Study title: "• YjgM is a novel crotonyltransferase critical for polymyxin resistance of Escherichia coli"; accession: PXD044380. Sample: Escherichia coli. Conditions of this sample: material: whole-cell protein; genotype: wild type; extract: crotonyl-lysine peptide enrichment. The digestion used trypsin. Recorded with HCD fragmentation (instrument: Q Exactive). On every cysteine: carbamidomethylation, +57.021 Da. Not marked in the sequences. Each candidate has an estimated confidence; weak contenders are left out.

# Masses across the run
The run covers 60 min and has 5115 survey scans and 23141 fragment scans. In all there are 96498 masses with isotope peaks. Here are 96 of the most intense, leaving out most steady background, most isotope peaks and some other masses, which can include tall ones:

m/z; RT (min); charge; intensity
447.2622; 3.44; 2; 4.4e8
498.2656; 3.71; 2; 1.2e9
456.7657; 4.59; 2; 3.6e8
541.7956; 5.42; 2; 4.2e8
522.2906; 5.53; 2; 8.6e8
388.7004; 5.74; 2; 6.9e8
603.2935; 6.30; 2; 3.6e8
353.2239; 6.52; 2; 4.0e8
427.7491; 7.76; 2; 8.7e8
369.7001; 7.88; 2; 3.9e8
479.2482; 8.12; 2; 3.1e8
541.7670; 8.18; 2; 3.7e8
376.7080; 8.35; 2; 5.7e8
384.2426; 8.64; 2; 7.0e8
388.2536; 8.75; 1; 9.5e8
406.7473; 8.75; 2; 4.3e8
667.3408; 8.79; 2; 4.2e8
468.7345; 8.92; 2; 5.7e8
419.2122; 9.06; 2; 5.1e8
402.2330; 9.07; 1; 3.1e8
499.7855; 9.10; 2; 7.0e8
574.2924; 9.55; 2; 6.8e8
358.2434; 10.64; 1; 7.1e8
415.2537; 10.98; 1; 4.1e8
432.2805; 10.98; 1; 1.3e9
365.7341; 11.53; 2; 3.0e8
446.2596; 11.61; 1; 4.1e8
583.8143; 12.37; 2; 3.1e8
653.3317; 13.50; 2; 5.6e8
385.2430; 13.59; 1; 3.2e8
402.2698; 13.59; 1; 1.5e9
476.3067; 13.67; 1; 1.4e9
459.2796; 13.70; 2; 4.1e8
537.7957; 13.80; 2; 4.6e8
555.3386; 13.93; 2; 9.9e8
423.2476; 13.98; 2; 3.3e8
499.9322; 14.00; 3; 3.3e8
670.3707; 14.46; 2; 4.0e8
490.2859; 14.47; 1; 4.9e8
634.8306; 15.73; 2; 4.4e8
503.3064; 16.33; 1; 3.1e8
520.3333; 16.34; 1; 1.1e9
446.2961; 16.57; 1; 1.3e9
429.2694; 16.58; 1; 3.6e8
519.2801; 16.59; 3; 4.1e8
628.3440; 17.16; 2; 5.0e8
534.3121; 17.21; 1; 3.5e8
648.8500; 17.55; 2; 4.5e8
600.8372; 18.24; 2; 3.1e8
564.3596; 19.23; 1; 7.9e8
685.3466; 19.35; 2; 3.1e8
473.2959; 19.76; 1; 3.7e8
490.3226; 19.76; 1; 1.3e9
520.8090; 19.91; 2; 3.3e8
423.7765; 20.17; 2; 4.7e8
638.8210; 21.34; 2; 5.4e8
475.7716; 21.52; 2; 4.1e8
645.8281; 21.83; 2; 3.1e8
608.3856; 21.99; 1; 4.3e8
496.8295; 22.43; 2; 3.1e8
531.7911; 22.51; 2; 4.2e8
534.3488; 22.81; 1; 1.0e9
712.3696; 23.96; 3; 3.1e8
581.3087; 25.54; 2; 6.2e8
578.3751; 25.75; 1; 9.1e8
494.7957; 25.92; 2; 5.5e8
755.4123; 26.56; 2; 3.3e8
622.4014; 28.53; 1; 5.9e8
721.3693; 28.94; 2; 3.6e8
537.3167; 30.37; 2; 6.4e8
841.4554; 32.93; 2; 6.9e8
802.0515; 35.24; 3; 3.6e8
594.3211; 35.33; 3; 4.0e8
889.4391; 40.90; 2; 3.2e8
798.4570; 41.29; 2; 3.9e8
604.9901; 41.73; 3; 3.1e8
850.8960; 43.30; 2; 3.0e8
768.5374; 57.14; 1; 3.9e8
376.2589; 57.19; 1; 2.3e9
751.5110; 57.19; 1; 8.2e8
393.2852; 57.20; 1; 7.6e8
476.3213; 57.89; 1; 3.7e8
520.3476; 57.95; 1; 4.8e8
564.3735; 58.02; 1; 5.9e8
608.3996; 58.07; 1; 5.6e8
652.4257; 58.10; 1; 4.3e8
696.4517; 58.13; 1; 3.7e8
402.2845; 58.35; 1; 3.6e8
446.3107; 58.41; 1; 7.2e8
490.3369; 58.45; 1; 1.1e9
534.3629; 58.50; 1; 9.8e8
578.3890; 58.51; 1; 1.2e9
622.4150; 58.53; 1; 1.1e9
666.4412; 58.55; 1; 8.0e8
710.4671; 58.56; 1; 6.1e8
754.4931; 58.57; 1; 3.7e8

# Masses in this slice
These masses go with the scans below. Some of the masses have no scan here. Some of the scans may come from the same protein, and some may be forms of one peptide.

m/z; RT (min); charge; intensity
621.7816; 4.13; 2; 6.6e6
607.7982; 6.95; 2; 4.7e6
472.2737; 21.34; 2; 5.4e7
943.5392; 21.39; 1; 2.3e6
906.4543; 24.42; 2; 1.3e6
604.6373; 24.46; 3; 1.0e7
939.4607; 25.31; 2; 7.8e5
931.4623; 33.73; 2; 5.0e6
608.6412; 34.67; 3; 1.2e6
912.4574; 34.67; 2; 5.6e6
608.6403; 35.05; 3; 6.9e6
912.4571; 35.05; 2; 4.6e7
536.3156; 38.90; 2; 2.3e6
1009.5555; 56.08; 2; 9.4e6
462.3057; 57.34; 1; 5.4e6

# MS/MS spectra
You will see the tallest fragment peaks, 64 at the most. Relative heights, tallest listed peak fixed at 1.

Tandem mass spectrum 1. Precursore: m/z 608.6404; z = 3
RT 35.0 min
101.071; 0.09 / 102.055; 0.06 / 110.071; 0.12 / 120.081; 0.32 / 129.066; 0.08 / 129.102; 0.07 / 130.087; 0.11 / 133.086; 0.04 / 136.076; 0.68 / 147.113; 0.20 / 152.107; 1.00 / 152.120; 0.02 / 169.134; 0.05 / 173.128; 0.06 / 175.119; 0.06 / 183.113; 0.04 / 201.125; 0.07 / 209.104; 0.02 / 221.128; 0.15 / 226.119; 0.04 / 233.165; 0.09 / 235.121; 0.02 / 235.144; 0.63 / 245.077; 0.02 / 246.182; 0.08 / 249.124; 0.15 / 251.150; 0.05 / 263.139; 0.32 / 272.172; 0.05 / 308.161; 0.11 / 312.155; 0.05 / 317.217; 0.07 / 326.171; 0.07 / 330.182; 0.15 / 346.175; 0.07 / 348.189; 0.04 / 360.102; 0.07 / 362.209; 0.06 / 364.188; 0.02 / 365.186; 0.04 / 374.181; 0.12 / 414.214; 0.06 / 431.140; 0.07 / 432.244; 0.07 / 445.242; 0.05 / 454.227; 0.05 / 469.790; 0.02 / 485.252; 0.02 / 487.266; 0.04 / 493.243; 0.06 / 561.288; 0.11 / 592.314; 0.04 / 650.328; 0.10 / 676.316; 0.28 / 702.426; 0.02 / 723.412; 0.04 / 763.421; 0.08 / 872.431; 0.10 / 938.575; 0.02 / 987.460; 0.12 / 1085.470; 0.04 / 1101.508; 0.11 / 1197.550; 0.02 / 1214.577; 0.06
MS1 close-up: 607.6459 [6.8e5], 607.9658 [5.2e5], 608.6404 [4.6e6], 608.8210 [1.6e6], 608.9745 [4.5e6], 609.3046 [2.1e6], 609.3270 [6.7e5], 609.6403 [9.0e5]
Candidates, best first:
* VYVTFLNDK(cr)DEDAVK: 99%
Protein: Ribosome-binding factor A (rbfA, P0A7G4)
Marked peaks: 147.113 [y1], 246.182 [y2], 317.217 [y3], 432.244 [y4], 561.288 [y5], 676.316 [y6], 872.431 [y7], 987.460 [y8], 1101.508 [y9], 1214.577 [y10], 263.139 [b2], 362.209 [b3], 723.412 [b6], 129.102 [y1-H2O], 130.087 [y1-NH3], 1197.550 [y10-NH3], 445.242 [b4-H2O], 592.314 [b5-H2O], 235.144 [a2], 173.128 [int VT-CO], 183.113 [int VT-H2O], 201.125 [int VT], 221.128 [int TF-CO], 245.077 [int DE], 249.124 [int TF], 312.155 [int DK(cr)], 330.182 [int VTF-H2O], 346.175 [int YVT-H2O], 348.189 [int VTF], 360.102 [int DED], 364.188 [int YVT], 431.140 [int DEDA], 102.055 [imm(E)], 120.081 [imm(F)], 136.076 [imm(Y)]

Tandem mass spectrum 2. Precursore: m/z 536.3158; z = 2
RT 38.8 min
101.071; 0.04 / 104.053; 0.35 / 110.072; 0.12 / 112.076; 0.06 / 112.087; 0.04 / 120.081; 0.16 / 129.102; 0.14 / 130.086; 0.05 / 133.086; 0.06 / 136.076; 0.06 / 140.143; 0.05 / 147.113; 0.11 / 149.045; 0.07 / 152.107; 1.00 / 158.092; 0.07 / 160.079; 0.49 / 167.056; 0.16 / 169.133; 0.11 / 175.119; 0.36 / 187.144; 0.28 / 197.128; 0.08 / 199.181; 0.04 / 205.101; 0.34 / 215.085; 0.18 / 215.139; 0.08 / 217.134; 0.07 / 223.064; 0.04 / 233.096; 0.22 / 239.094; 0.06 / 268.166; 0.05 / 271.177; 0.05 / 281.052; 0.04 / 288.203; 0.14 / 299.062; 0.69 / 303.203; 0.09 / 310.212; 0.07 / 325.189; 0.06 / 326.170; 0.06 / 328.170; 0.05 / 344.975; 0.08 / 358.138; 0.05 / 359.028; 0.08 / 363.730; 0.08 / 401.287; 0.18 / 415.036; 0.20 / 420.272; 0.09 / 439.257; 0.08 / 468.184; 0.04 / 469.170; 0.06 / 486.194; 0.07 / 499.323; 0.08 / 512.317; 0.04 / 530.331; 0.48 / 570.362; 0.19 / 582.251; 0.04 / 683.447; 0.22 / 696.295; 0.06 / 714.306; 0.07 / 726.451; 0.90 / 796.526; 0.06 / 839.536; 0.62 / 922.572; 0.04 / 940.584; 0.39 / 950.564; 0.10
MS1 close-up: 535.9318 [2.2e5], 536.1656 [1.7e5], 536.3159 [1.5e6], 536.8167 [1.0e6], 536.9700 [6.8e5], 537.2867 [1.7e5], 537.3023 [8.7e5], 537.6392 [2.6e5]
Candidates, best first:
* MTIK(cr)ELLR: 99%
Protein: Flagellar motor switch protein FliN (fliN, P15070)
Marked peaks: 175.119 [y1], 288.203 [y2], 401.287 [y3], 530.331 [y4], 726.451 [y5], 363.730 [y5^2], 839.536 [y6], 420.272 [y6^2], 940.584 [y7], 233.096 [b2], 158.092 [y1-NH3], 271.177 [y2-NH3], 512.317 [y4-H2O], 922.572 [y7-H2O], 215.085 [b2-H2O], 328.170 [b3-H2O], 205.101 [a2], 187.144 [int TI-CO], 197.128 [int TI-H2O], 215.139 [int TI], 310.212 [int IK(cr)], 326.170 [int K(cr)E], 439.257 [int IK(cr)E], 104.053 [imm(M)], 112.087 [imm(R-NH3)]

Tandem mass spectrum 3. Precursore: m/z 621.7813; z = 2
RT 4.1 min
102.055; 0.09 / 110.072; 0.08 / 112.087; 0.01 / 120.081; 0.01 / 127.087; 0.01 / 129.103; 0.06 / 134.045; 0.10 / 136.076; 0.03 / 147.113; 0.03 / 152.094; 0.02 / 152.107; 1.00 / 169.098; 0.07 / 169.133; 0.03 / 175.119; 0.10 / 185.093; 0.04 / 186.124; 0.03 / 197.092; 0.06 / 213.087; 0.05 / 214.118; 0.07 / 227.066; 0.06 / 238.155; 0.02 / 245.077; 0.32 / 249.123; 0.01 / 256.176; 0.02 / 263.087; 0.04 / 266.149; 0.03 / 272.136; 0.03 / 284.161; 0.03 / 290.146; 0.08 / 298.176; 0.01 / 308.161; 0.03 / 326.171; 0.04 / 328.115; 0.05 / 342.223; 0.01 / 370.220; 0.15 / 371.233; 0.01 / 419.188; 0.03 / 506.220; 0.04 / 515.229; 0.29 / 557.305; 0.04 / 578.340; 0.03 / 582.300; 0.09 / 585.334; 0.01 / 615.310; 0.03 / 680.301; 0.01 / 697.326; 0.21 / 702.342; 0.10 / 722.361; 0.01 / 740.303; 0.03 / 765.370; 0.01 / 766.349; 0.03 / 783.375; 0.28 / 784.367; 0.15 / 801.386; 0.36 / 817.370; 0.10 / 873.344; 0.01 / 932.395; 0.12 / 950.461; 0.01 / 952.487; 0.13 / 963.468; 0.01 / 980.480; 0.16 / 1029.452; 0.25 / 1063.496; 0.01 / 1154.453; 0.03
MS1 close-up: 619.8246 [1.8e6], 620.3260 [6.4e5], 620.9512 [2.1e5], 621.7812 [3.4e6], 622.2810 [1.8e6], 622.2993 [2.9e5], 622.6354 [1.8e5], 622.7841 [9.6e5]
Candidates, best first: unidentified

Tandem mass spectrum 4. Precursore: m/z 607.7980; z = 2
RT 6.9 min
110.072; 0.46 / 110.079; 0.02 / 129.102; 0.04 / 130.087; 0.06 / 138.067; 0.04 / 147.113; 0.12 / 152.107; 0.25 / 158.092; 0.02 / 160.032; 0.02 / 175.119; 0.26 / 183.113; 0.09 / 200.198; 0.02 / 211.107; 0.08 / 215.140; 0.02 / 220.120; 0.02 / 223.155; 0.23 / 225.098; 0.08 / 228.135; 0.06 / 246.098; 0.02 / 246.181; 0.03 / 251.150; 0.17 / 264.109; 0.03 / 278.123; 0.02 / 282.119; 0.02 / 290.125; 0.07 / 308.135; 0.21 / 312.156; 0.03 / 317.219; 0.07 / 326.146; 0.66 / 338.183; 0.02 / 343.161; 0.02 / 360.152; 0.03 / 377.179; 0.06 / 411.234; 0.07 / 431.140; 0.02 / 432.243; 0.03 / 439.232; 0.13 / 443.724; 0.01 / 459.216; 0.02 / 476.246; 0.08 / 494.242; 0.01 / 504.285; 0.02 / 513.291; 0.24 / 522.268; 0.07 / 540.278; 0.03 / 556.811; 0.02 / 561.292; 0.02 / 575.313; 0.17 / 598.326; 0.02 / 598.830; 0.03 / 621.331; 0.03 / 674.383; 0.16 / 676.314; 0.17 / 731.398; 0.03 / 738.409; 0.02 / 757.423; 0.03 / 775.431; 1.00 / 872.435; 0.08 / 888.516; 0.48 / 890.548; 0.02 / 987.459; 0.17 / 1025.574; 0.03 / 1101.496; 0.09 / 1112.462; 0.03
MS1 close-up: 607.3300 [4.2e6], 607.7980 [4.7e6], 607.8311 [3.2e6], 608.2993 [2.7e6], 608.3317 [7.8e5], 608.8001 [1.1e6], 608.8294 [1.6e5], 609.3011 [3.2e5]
Relative to scan 1, this peptide measures about 609.32 Da lighter. Shared peaks include scan 1's y2, y3, y4, y5, y6, y7, y8 and y9.
Candidates, best first:
* LNDK(cr)DEDAVK: 90%
Protein: Ribosome-binding factor A (rbfA, P0A7G4)
Marked peaks: 147.113 [y1], 246.181 [y2], 317.219 [y3], 432.243 [y4], 561.292 [y5], 676.314 [y6], 872.435 [y7], 987.459 [y8], 494.242 [y8^2], 1101.496 [y9], 228.135 [b2], 343.161 [b3], 129.102 [y1-H2O], 130.087 [y1-NH3], 211.107 [b2-NH3]

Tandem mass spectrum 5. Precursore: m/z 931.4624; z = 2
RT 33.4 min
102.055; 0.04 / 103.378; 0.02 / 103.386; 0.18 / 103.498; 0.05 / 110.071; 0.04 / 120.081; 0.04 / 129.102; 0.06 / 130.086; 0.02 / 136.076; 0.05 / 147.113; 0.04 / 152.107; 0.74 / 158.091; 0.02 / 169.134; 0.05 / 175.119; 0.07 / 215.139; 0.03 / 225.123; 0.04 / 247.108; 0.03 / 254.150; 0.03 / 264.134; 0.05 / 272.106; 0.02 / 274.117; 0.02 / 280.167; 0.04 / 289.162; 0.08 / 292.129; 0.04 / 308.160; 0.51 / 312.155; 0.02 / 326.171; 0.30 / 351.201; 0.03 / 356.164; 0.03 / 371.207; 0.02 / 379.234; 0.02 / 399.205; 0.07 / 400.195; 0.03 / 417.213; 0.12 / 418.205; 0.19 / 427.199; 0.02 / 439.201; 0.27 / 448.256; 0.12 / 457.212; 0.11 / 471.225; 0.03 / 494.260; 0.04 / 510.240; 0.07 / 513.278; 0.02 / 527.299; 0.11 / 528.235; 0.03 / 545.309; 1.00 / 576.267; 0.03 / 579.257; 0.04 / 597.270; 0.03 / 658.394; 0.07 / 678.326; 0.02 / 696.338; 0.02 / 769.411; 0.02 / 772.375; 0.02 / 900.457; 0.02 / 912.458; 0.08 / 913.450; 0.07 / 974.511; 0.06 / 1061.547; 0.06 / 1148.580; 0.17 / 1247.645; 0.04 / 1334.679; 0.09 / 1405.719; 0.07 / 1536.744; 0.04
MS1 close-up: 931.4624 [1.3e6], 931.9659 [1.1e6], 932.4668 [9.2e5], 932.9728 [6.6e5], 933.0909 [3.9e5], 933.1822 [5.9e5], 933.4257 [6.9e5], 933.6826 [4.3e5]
Candidates, best first:
* EK(cr)MASVSSGMQLPPGFK: 99%
Protein: Nucleoid-associated protein YbaB (ybaB, P0A8B7)
Marked peaks: 147.113 [y1], 351.201 [y3], 448.256 [y4], 545.309 [y5], 658.394 [y6], 974.511 [y9], 1061.547 [y10], 1148.580 [y11], 1247.645 [y12], 1334.679 [y13], 1405.719 [y14], 1536.744 [y15], 326.171 [b2], 457.212 [b3], 129.102 [y1-H2O], 130.086 [y1-NH3], 900.457 [y8-NH3], 308.160 [b2-H2O], 439.201 [b3-H2O], 510.240 [b4-H2O], 597.270 [b5-H2O], 696.338 [b6-H2O], 102.055 [a1], 399.205 [int K(cr)MA], 120.081 [imm(F)]

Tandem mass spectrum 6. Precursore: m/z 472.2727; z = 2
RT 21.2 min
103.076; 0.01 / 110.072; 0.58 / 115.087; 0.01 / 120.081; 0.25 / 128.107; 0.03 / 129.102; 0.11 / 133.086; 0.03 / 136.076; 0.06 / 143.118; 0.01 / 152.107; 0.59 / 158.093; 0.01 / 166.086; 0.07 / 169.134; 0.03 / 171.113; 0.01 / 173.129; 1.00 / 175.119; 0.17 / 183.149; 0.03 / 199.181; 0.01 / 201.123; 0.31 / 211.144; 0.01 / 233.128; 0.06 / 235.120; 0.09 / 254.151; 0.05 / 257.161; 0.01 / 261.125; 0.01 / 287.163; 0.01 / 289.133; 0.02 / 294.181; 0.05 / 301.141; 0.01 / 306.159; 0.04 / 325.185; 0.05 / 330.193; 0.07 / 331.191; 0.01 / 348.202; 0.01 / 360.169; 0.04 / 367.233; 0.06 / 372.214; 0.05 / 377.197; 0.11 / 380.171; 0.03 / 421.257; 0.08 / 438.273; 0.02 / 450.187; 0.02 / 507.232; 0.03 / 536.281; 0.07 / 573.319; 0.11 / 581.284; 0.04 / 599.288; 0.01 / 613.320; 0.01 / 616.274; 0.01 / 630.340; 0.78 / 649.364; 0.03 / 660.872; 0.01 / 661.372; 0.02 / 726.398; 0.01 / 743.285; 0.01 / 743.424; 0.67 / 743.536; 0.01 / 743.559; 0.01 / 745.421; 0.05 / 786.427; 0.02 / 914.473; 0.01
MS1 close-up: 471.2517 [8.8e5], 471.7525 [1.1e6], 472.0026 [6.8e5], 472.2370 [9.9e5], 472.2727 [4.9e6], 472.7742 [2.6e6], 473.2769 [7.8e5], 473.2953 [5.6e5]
Candidates, best first:
* SLLGK(cr)AMR: 99%
Protein: Ribosome-binding factor A (rbfA, P0A7G4)
Marked peaks: 175.119 [y1], 306.159 [y2], 377.197 [y3], 573.319 [y4], 287.163 [y4^2], 630.340 [y5], 743.424 [y6], 372.214 [y6^2], 201.123 [b2], 158.093 [y1-NH3], 289.133 [y2-NH3], 360.169 [y3-NH3], 726.398 [y6-NH3], 173.129 [a2], 143.118 [int LG-CO], 171.113 [int LG], 254.151 [int GK(cr)], 325.185 [int GK(cr)A], 367.233 [int LGK(cr)], 438.273 [int LGK(cr)A]

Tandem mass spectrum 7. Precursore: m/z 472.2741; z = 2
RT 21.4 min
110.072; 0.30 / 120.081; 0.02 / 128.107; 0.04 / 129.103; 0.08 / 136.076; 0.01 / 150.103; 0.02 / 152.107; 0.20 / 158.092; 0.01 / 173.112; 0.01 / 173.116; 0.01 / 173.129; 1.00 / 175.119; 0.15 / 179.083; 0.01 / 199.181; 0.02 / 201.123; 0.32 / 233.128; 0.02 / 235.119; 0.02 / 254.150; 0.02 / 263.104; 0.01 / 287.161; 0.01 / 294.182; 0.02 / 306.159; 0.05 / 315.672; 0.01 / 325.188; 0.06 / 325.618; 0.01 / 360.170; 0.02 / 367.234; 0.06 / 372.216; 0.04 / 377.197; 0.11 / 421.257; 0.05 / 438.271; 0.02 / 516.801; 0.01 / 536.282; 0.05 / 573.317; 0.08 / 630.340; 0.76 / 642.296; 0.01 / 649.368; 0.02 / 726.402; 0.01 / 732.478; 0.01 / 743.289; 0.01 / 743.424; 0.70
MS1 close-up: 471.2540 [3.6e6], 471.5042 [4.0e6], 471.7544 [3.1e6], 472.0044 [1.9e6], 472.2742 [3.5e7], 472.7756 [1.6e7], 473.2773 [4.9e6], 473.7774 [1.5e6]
The same precursor as scan 6 and at about the same time. The peaks in common include scan 6's y1, y2, y3, y4, y4^2, y5, y6 and y6^2.
Candidates, best first:
* SLLGK(cr)AMR: 99%
Protein: Ribosome-binding factor A (rbfA, P0A7G4)
Marked peaks: 175.119 [y1], 306.159 [y2], 377.197 [y3], 573.317 [y4], 287.161 [y4^2], 630.340 [y5], 315.672 [y5^2], 743.424 [y6], 372.216 [y6^2], 201.123 [b2], 158.092 [y1-NH3], 360.170 [y3-NH3], 726.402 [y6-NH3], 173.129 [a2], 254.150 [int GK(cr)], 325.188 [int GK(cr)A], 367.234 [int LGK(cr)], 438.271 [int LGK(cr)A]

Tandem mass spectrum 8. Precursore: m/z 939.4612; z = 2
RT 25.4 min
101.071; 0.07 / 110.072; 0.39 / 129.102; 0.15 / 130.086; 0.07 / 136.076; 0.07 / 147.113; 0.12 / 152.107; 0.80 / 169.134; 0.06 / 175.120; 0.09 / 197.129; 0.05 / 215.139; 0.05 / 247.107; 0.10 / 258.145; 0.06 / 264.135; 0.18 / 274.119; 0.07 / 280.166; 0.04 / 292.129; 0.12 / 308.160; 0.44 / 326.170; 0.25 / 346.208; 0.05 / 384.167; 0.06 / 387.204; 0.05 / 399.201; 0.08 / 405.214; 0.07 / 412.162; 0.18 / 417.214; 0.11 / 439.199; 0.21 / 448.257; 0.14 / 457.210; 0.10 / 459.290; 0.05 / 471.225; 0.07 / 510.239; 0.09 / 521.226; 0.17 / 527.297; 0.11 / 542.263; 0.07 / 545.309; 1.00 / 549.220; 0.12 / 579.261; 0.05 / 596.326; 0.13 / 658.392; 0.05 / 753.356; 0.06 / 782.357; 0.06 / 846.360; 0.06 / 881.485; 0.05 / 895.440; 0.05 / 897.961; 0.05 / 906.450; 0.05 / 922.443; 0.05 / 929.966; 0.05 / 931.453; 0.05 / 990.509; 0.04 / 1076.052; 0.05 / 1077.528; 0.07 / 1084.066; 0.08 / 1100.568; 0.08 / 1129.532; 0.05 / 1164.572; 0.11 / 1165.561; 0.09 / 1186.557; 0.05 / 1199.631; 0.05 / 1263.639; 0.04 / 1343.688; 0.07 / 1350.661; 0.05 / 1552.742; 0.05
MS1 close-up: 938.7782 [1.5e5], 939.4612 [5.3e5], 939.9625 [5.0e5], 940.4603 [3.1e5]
Relative to scan 5, the neutral mass is about 16.00 Da heavier. Recurring here: that scan's b2, b3, y1, y4, y5 and y6. Shifted by that mass: scan 5's y9 to 990.509, y10 to 1077.528, y11 to 1164.572, y12 to 1263.639, y13 to 1350.661.
Candidates, best first:
* EK(cr)MASVSSGM(ox)QLPPGFK: 99%
Protein: Nucleoid-associated protein YbaB (ybaB, P0A8B7)
Marked peaks: 147.113 [y1], 448.257 [y4], 545.309 [y5], 658.392 [y6], 990.509 [y9], 1077.528 [y10], 1164.572 [y11], 1263.639 [y12], 1350.661 [y13], 1552.742 [y15], 326.170 [b2], 457.210 [b3], 129.102 [y1-H2O], 130.086 [y1-NH3], 1100.568 [y11-CH4SO], 308.160 [b2-H2O], 439.199 [b3-H2O], 510.239 [b4-H2O], 258.145 [int ASV], 399.201 [int PPGF], 101.071 [imm(Q)]

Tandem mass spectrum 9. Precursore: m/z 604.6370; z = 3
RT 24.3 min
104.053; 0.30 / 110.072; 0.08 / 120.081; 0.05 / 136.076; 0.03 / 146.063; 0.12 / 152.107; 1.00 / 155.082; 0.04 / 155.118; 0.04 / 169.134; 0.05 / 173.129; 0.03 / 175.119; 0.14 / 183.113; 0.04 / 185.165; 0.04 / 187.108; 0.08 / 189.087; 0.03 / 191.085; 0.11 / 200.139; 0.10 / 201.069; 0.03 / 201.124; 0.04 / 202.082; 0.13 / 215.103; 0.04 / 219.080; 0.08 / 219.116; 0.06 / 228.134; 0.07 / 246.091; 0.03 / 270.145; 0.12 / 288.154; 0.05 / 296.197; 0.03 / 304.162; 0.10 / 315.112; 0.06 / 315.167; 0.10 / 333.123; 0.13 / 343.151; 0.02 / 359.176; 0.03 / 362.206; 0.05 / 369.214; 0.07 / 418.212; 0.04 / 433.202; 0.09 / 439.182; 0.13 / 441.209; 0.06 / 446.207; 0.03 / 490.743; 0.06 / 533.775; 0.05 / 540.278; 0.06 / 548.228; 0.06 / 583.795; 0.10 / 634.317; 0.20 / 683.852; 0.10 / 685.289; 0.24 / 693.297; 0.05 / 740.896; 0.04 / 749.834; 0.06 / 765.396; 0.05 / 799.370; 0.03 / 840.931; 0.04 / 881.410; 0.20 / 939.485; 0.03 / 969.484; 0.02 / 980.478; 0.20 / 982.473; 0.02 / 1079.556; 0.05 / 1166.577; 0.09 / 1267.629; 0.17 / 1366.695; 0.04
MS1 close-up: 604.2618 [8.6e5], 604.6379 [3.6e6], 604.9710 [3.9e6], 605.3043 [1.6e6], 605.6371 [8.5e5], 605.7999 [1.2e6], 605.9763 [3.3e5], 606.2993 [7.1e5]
Candidates, best first:
* MSNLVTSVVK(cr)HDEER: 99%
Protein: Ribosome-binding factor A (rbfA, P0A7G4)
Marked peaks: 175.119 [y1], 304.162 [y2], 433.202 [y3], 548.228 [y4], 685.289 [y5], 343.151 [y5^2], 881.410 [y6], 441.209 [y6^2], 980.478 [y7], 490.743 [y7^2], 1079.556 [y8], 540.278 [y8^2], 1166.577 [y9], 583.795 [y9^2], 1267.629 [y10], 634.317 [y10^2], 1366.695 [y11], 683.852 [y11^2], 840.931 [y14^2], 219.080 [b2], 333.123 [b3], 446.207 [b4], 201.069 [b2-H2O], 315.112 [b3-H2O], 191.085 [a2], 418.212 [a4], 173.129 [int VT-CO], 183.113 [int VT-H2O], 187.108 [int SV], 189.087 [int TS], 200.139 [int NL-CO], 201.124 [int VT], 202.082 [int SN], 228.134 [int NL], 270.145 [int VTS-H2O], 288.154 [int VTS], 296.197 [int VK(cr)], 315.167 [int SNL], 104.053 [imm(M)], 110.072 [imm(H)]

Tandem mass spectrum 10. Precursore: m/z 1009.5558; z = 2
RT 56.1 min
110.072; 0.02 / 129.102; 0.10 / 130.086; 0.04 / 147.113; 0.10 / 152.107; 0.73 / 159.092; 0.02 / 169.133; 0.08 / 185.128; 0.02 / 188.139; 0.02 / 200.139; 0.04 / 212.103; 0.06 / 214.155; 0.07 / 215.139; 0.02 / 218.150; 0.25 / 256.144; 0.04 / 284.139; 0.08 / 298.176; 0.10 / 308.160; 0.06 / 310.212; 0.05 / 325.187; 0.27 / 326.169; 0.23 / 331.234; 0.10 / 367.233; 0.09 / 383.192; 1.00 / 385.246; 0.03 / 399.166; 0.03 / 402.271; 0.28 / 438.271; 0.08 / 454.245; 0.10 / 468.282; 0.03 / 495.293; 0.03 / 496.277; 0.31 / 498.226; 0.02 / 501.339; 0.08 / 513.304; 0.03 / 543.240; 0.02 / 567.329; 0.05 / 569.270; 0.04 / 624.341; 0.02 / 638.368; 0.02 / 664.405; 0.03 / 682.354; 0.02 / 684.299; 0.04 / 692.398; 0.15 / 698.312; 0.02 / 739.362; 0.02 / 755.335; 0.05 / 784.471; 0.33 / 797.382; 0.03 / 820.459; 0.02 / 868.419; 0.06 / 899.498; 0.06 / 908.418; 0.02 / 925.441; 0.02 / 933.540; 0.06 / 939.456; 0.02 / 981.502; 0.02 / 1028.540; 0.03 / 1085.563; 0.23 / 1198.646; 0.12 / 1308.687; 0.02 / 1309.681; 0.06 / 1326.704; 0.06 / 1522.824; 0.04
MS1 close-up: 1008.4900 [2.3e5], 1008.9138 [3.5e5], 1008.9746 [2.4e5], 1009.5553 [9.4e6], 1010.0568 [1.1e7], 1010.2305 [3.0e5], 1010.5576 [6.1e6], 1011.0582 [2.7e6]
Candidates, best first: unassigned

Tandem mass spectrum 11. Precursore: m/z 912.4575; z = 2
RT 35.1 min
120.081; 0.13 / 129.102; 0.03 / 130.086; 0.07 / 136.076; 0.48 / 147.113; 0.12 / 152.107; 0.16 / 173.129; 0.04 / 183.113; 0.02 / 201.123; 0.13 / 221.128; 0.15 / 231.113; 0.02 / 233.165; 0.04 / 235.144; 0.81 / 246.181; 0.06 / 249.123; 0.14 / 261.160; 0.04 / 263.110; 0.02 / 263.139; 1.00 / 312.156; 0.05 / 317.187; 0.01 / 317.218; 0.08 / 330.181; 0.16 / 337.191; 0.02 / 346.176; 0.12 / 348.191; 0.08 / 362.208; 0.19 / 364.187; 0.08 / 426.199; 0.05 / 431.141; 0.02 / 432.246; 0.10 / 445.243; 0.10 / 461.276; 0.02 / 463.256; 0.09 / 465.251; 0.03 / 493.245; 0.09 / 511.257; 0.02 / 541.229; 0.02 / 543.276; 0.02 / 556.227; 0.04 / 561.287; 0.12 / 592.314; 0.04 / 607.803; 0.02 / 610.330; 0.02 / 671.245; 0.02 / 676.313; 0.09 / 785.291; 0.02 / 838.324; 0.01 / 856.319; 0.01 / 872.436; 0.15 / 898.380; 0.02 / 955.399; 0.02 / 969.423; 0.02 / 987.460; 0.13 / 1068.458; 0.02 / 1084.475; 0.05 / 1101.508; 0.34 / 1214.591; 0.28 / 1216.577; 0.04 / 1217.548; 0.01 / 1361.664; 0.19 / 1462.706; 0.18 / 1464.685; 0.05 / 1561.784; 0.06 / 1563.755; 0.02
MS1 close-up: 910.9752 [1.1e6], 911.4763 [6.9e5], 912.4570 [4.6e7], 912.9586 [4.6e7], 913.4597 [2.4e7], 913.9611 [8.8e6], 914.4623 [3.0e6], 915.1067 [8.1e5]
Same neutral mass as scan 1, in a different charge state and at about the same time. Recurring here: scan 1's y3, y4, y5, y6, y7, y8, y9 and y10.
Candidates, best first:
* VYVTFLNDK(cr)DEDAVK: 99%
Protein: Ribosome-binding factor A (rbfA, P0A7G4)
Marked peaks: 147.113 [y1], 246.181 [y2], 317.218 [y3], 432.246 [y4], 561.287 [y5], 676.313 [y6], 872.436 [y7], 987.460 [y8], 1101.508 [y9], 1214.591 [y10], 607.803 [y10^2], 1361.664 [y11], 1462.706 [y12], 1561.784 [y13], 263.139 [b2], 362.208 [b3], 463.256 [b4], 610.330 [b5], 129.102 [y1-H2O], 130.086 [y1-NH3], 543.276 [y5-H2O], 1084.475 [y9-NH3], 445.243 [b4-H2O], 592.314 [b5-H2O], 235.144 [a2], 173.129 [int VT-CO], 183.113 [int VT-H2O], 201.123 [int VT], 221.128 [int TF-CO], 231.113 [int TF-H2O], 233.165 [int FL-CO], 249.123 [int TF], 261.160 [int FL], 312.156 [int DK(cr)], 330.181 [int VTF-H2O], 346.176 [int YVT-H2O], 348.191 [int VTF], 364.187 [int YVT], 426.199 [int NDK(cr)], 431.141 [int DEDA], 461.276 [int VTFL], 511.257 [int YVTF], 541.229 [int NDK(cr)D], 556.227 [int DK(cr)DE], 120.081 [imm(F)], 136.076 [imm(Y)]

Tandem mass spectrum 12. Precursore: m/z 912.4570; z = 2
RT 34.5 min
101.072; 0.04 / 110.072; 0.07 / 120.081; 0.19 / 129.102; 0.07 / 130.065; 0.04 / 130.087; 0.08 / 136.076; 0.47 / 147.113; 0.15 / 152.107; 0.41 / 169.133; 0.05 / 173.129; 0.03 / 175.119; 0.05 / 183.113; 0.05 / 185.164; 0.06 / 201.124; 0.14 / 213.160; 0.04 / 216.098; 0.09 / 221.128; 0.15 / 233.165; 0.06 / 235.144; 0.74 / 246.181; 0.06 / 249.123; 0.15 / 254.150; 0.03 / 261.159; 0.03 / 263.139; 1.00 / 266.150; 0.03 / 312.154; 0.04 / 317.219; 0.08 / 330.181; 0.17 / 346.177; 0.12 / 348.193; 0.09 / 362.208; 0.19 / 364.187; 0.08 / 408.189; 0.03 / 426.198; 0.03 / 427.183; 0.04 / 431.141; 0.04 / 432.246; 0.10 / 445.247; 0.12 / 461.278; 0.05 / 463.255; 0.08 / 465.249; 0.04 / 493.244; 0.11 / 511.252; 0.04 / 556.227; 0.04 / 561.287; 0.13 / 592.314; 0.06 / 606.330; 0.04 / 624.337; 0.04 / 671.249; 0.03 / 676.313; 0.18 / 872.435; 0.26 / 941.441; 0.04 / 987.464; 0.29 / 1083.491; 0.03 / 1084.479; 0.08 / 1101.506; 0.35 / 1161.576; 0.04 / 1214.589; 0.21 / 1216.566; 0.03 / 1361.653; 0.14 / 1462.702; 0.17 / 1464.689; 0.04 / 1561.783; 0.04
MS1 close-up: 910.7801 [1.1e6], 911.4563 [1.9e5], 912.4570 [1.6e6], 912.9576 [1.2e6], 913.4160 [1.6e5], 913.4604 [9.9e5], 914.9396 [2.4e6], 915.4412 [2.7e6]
Same neutral mass as scan 1, in a different charge state and at about the same time. The peaks in common include that scan's y3, y4, y5, y6, y7, y8, y9 and y10.
Candidates, best first:
* VYVTFLNDK(cr)DEDAVK: 99%
Protein: Ribosome-binding factor A (rbfA, P0A7G4)
Marked peaks: 147.113 [y1], 246.181 [y2], 317.219 [y3], 432.246 [y4], 561.287 [y5], 676.313 [y6], 872.435 [y7], 987.464 [y8], 1101.506 [y9], 1214.589 [y10], 1361.653 [y11], 1462.702 [y12], 1561.783 [y13], 263.139 [b2], 362.208 [b3], 463.255 [b4], 129.102 [y1-H2O], 130.087 [y1-NH3], 1083.491 [y9-H2O], 1084.479 [y9-NH3], 445.247 [b4-H2O], 592.314 [b5-H2O], 235.144 [a2], 173.129 [int VT-CO], 183.113 [int VT-H2O], 201.124 [int VT], 221.128 [int TF-CO], 233.165 [int FL-CO], 249.123 [int TF], 261.159 [int FL], 312.154 [int DK(cr)], 330.181 [int VTF-H2O], 346.177 [int YVT-H2O], 348.193 [int VTF], 364.187 [int YVT], 426.198 [int NDK(cr)], 427.183 [int DK(cr)D], 431.141 [int DEDA], 461.278 [int VTFL], 511.252 [int YVTF], 556.227 [int DK(cr)DE], 120.081 [imm(F)], 136.076 [imm(Y)]

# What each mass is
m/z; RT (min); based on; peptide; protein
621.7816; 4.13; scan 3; no label; -
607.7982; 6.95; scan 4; LNDK(cr)DEDAVK; rbfA
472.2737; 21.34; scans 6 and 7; SLLGK(cr)AMR; rbfA
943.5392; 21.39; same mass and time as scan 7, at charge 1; SLLGK(cr)AMR; rbfA
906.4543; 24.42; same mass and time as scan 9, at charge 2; MSNLVTSVVK(cr)HDEER; rbfA
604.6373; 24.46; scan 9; MSNLVTSVVK(cr)HDEER; rbfA
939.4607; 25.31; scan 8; EK(cr)MASVSSGM(ox)QLPPGFK; ybaB
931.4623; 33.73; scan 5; EK(cr)MASVSSGMQLPPGFK; ybaB
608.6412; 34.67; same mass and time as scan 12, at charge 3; VYVTFLNDK(cr)DEDAVK; rbfA
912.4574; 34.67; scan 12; VYVTFLNDK(cr)DEDAVK; rbfA
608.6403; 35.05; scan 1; VYVTFLNDK(cr)DEDAVK; rbfA
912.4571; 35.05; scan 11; VYVTFLNDK(cr)DEDAVK; rbfA
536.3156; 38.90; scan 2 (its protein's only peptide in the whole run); MTIK(cr)ELLR; fliN (rests on one peptide)
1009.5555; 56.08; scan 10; no label; -
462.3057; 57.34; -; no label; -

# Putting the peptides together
- Scans 1, 4, 6, 7, 9, 11 and 12: 4 peptides of Ribosome-binding factor A (rbfA, P0A7G4). These scans cover residues 52-66, 81-88 and 109-123 of its 133 residues.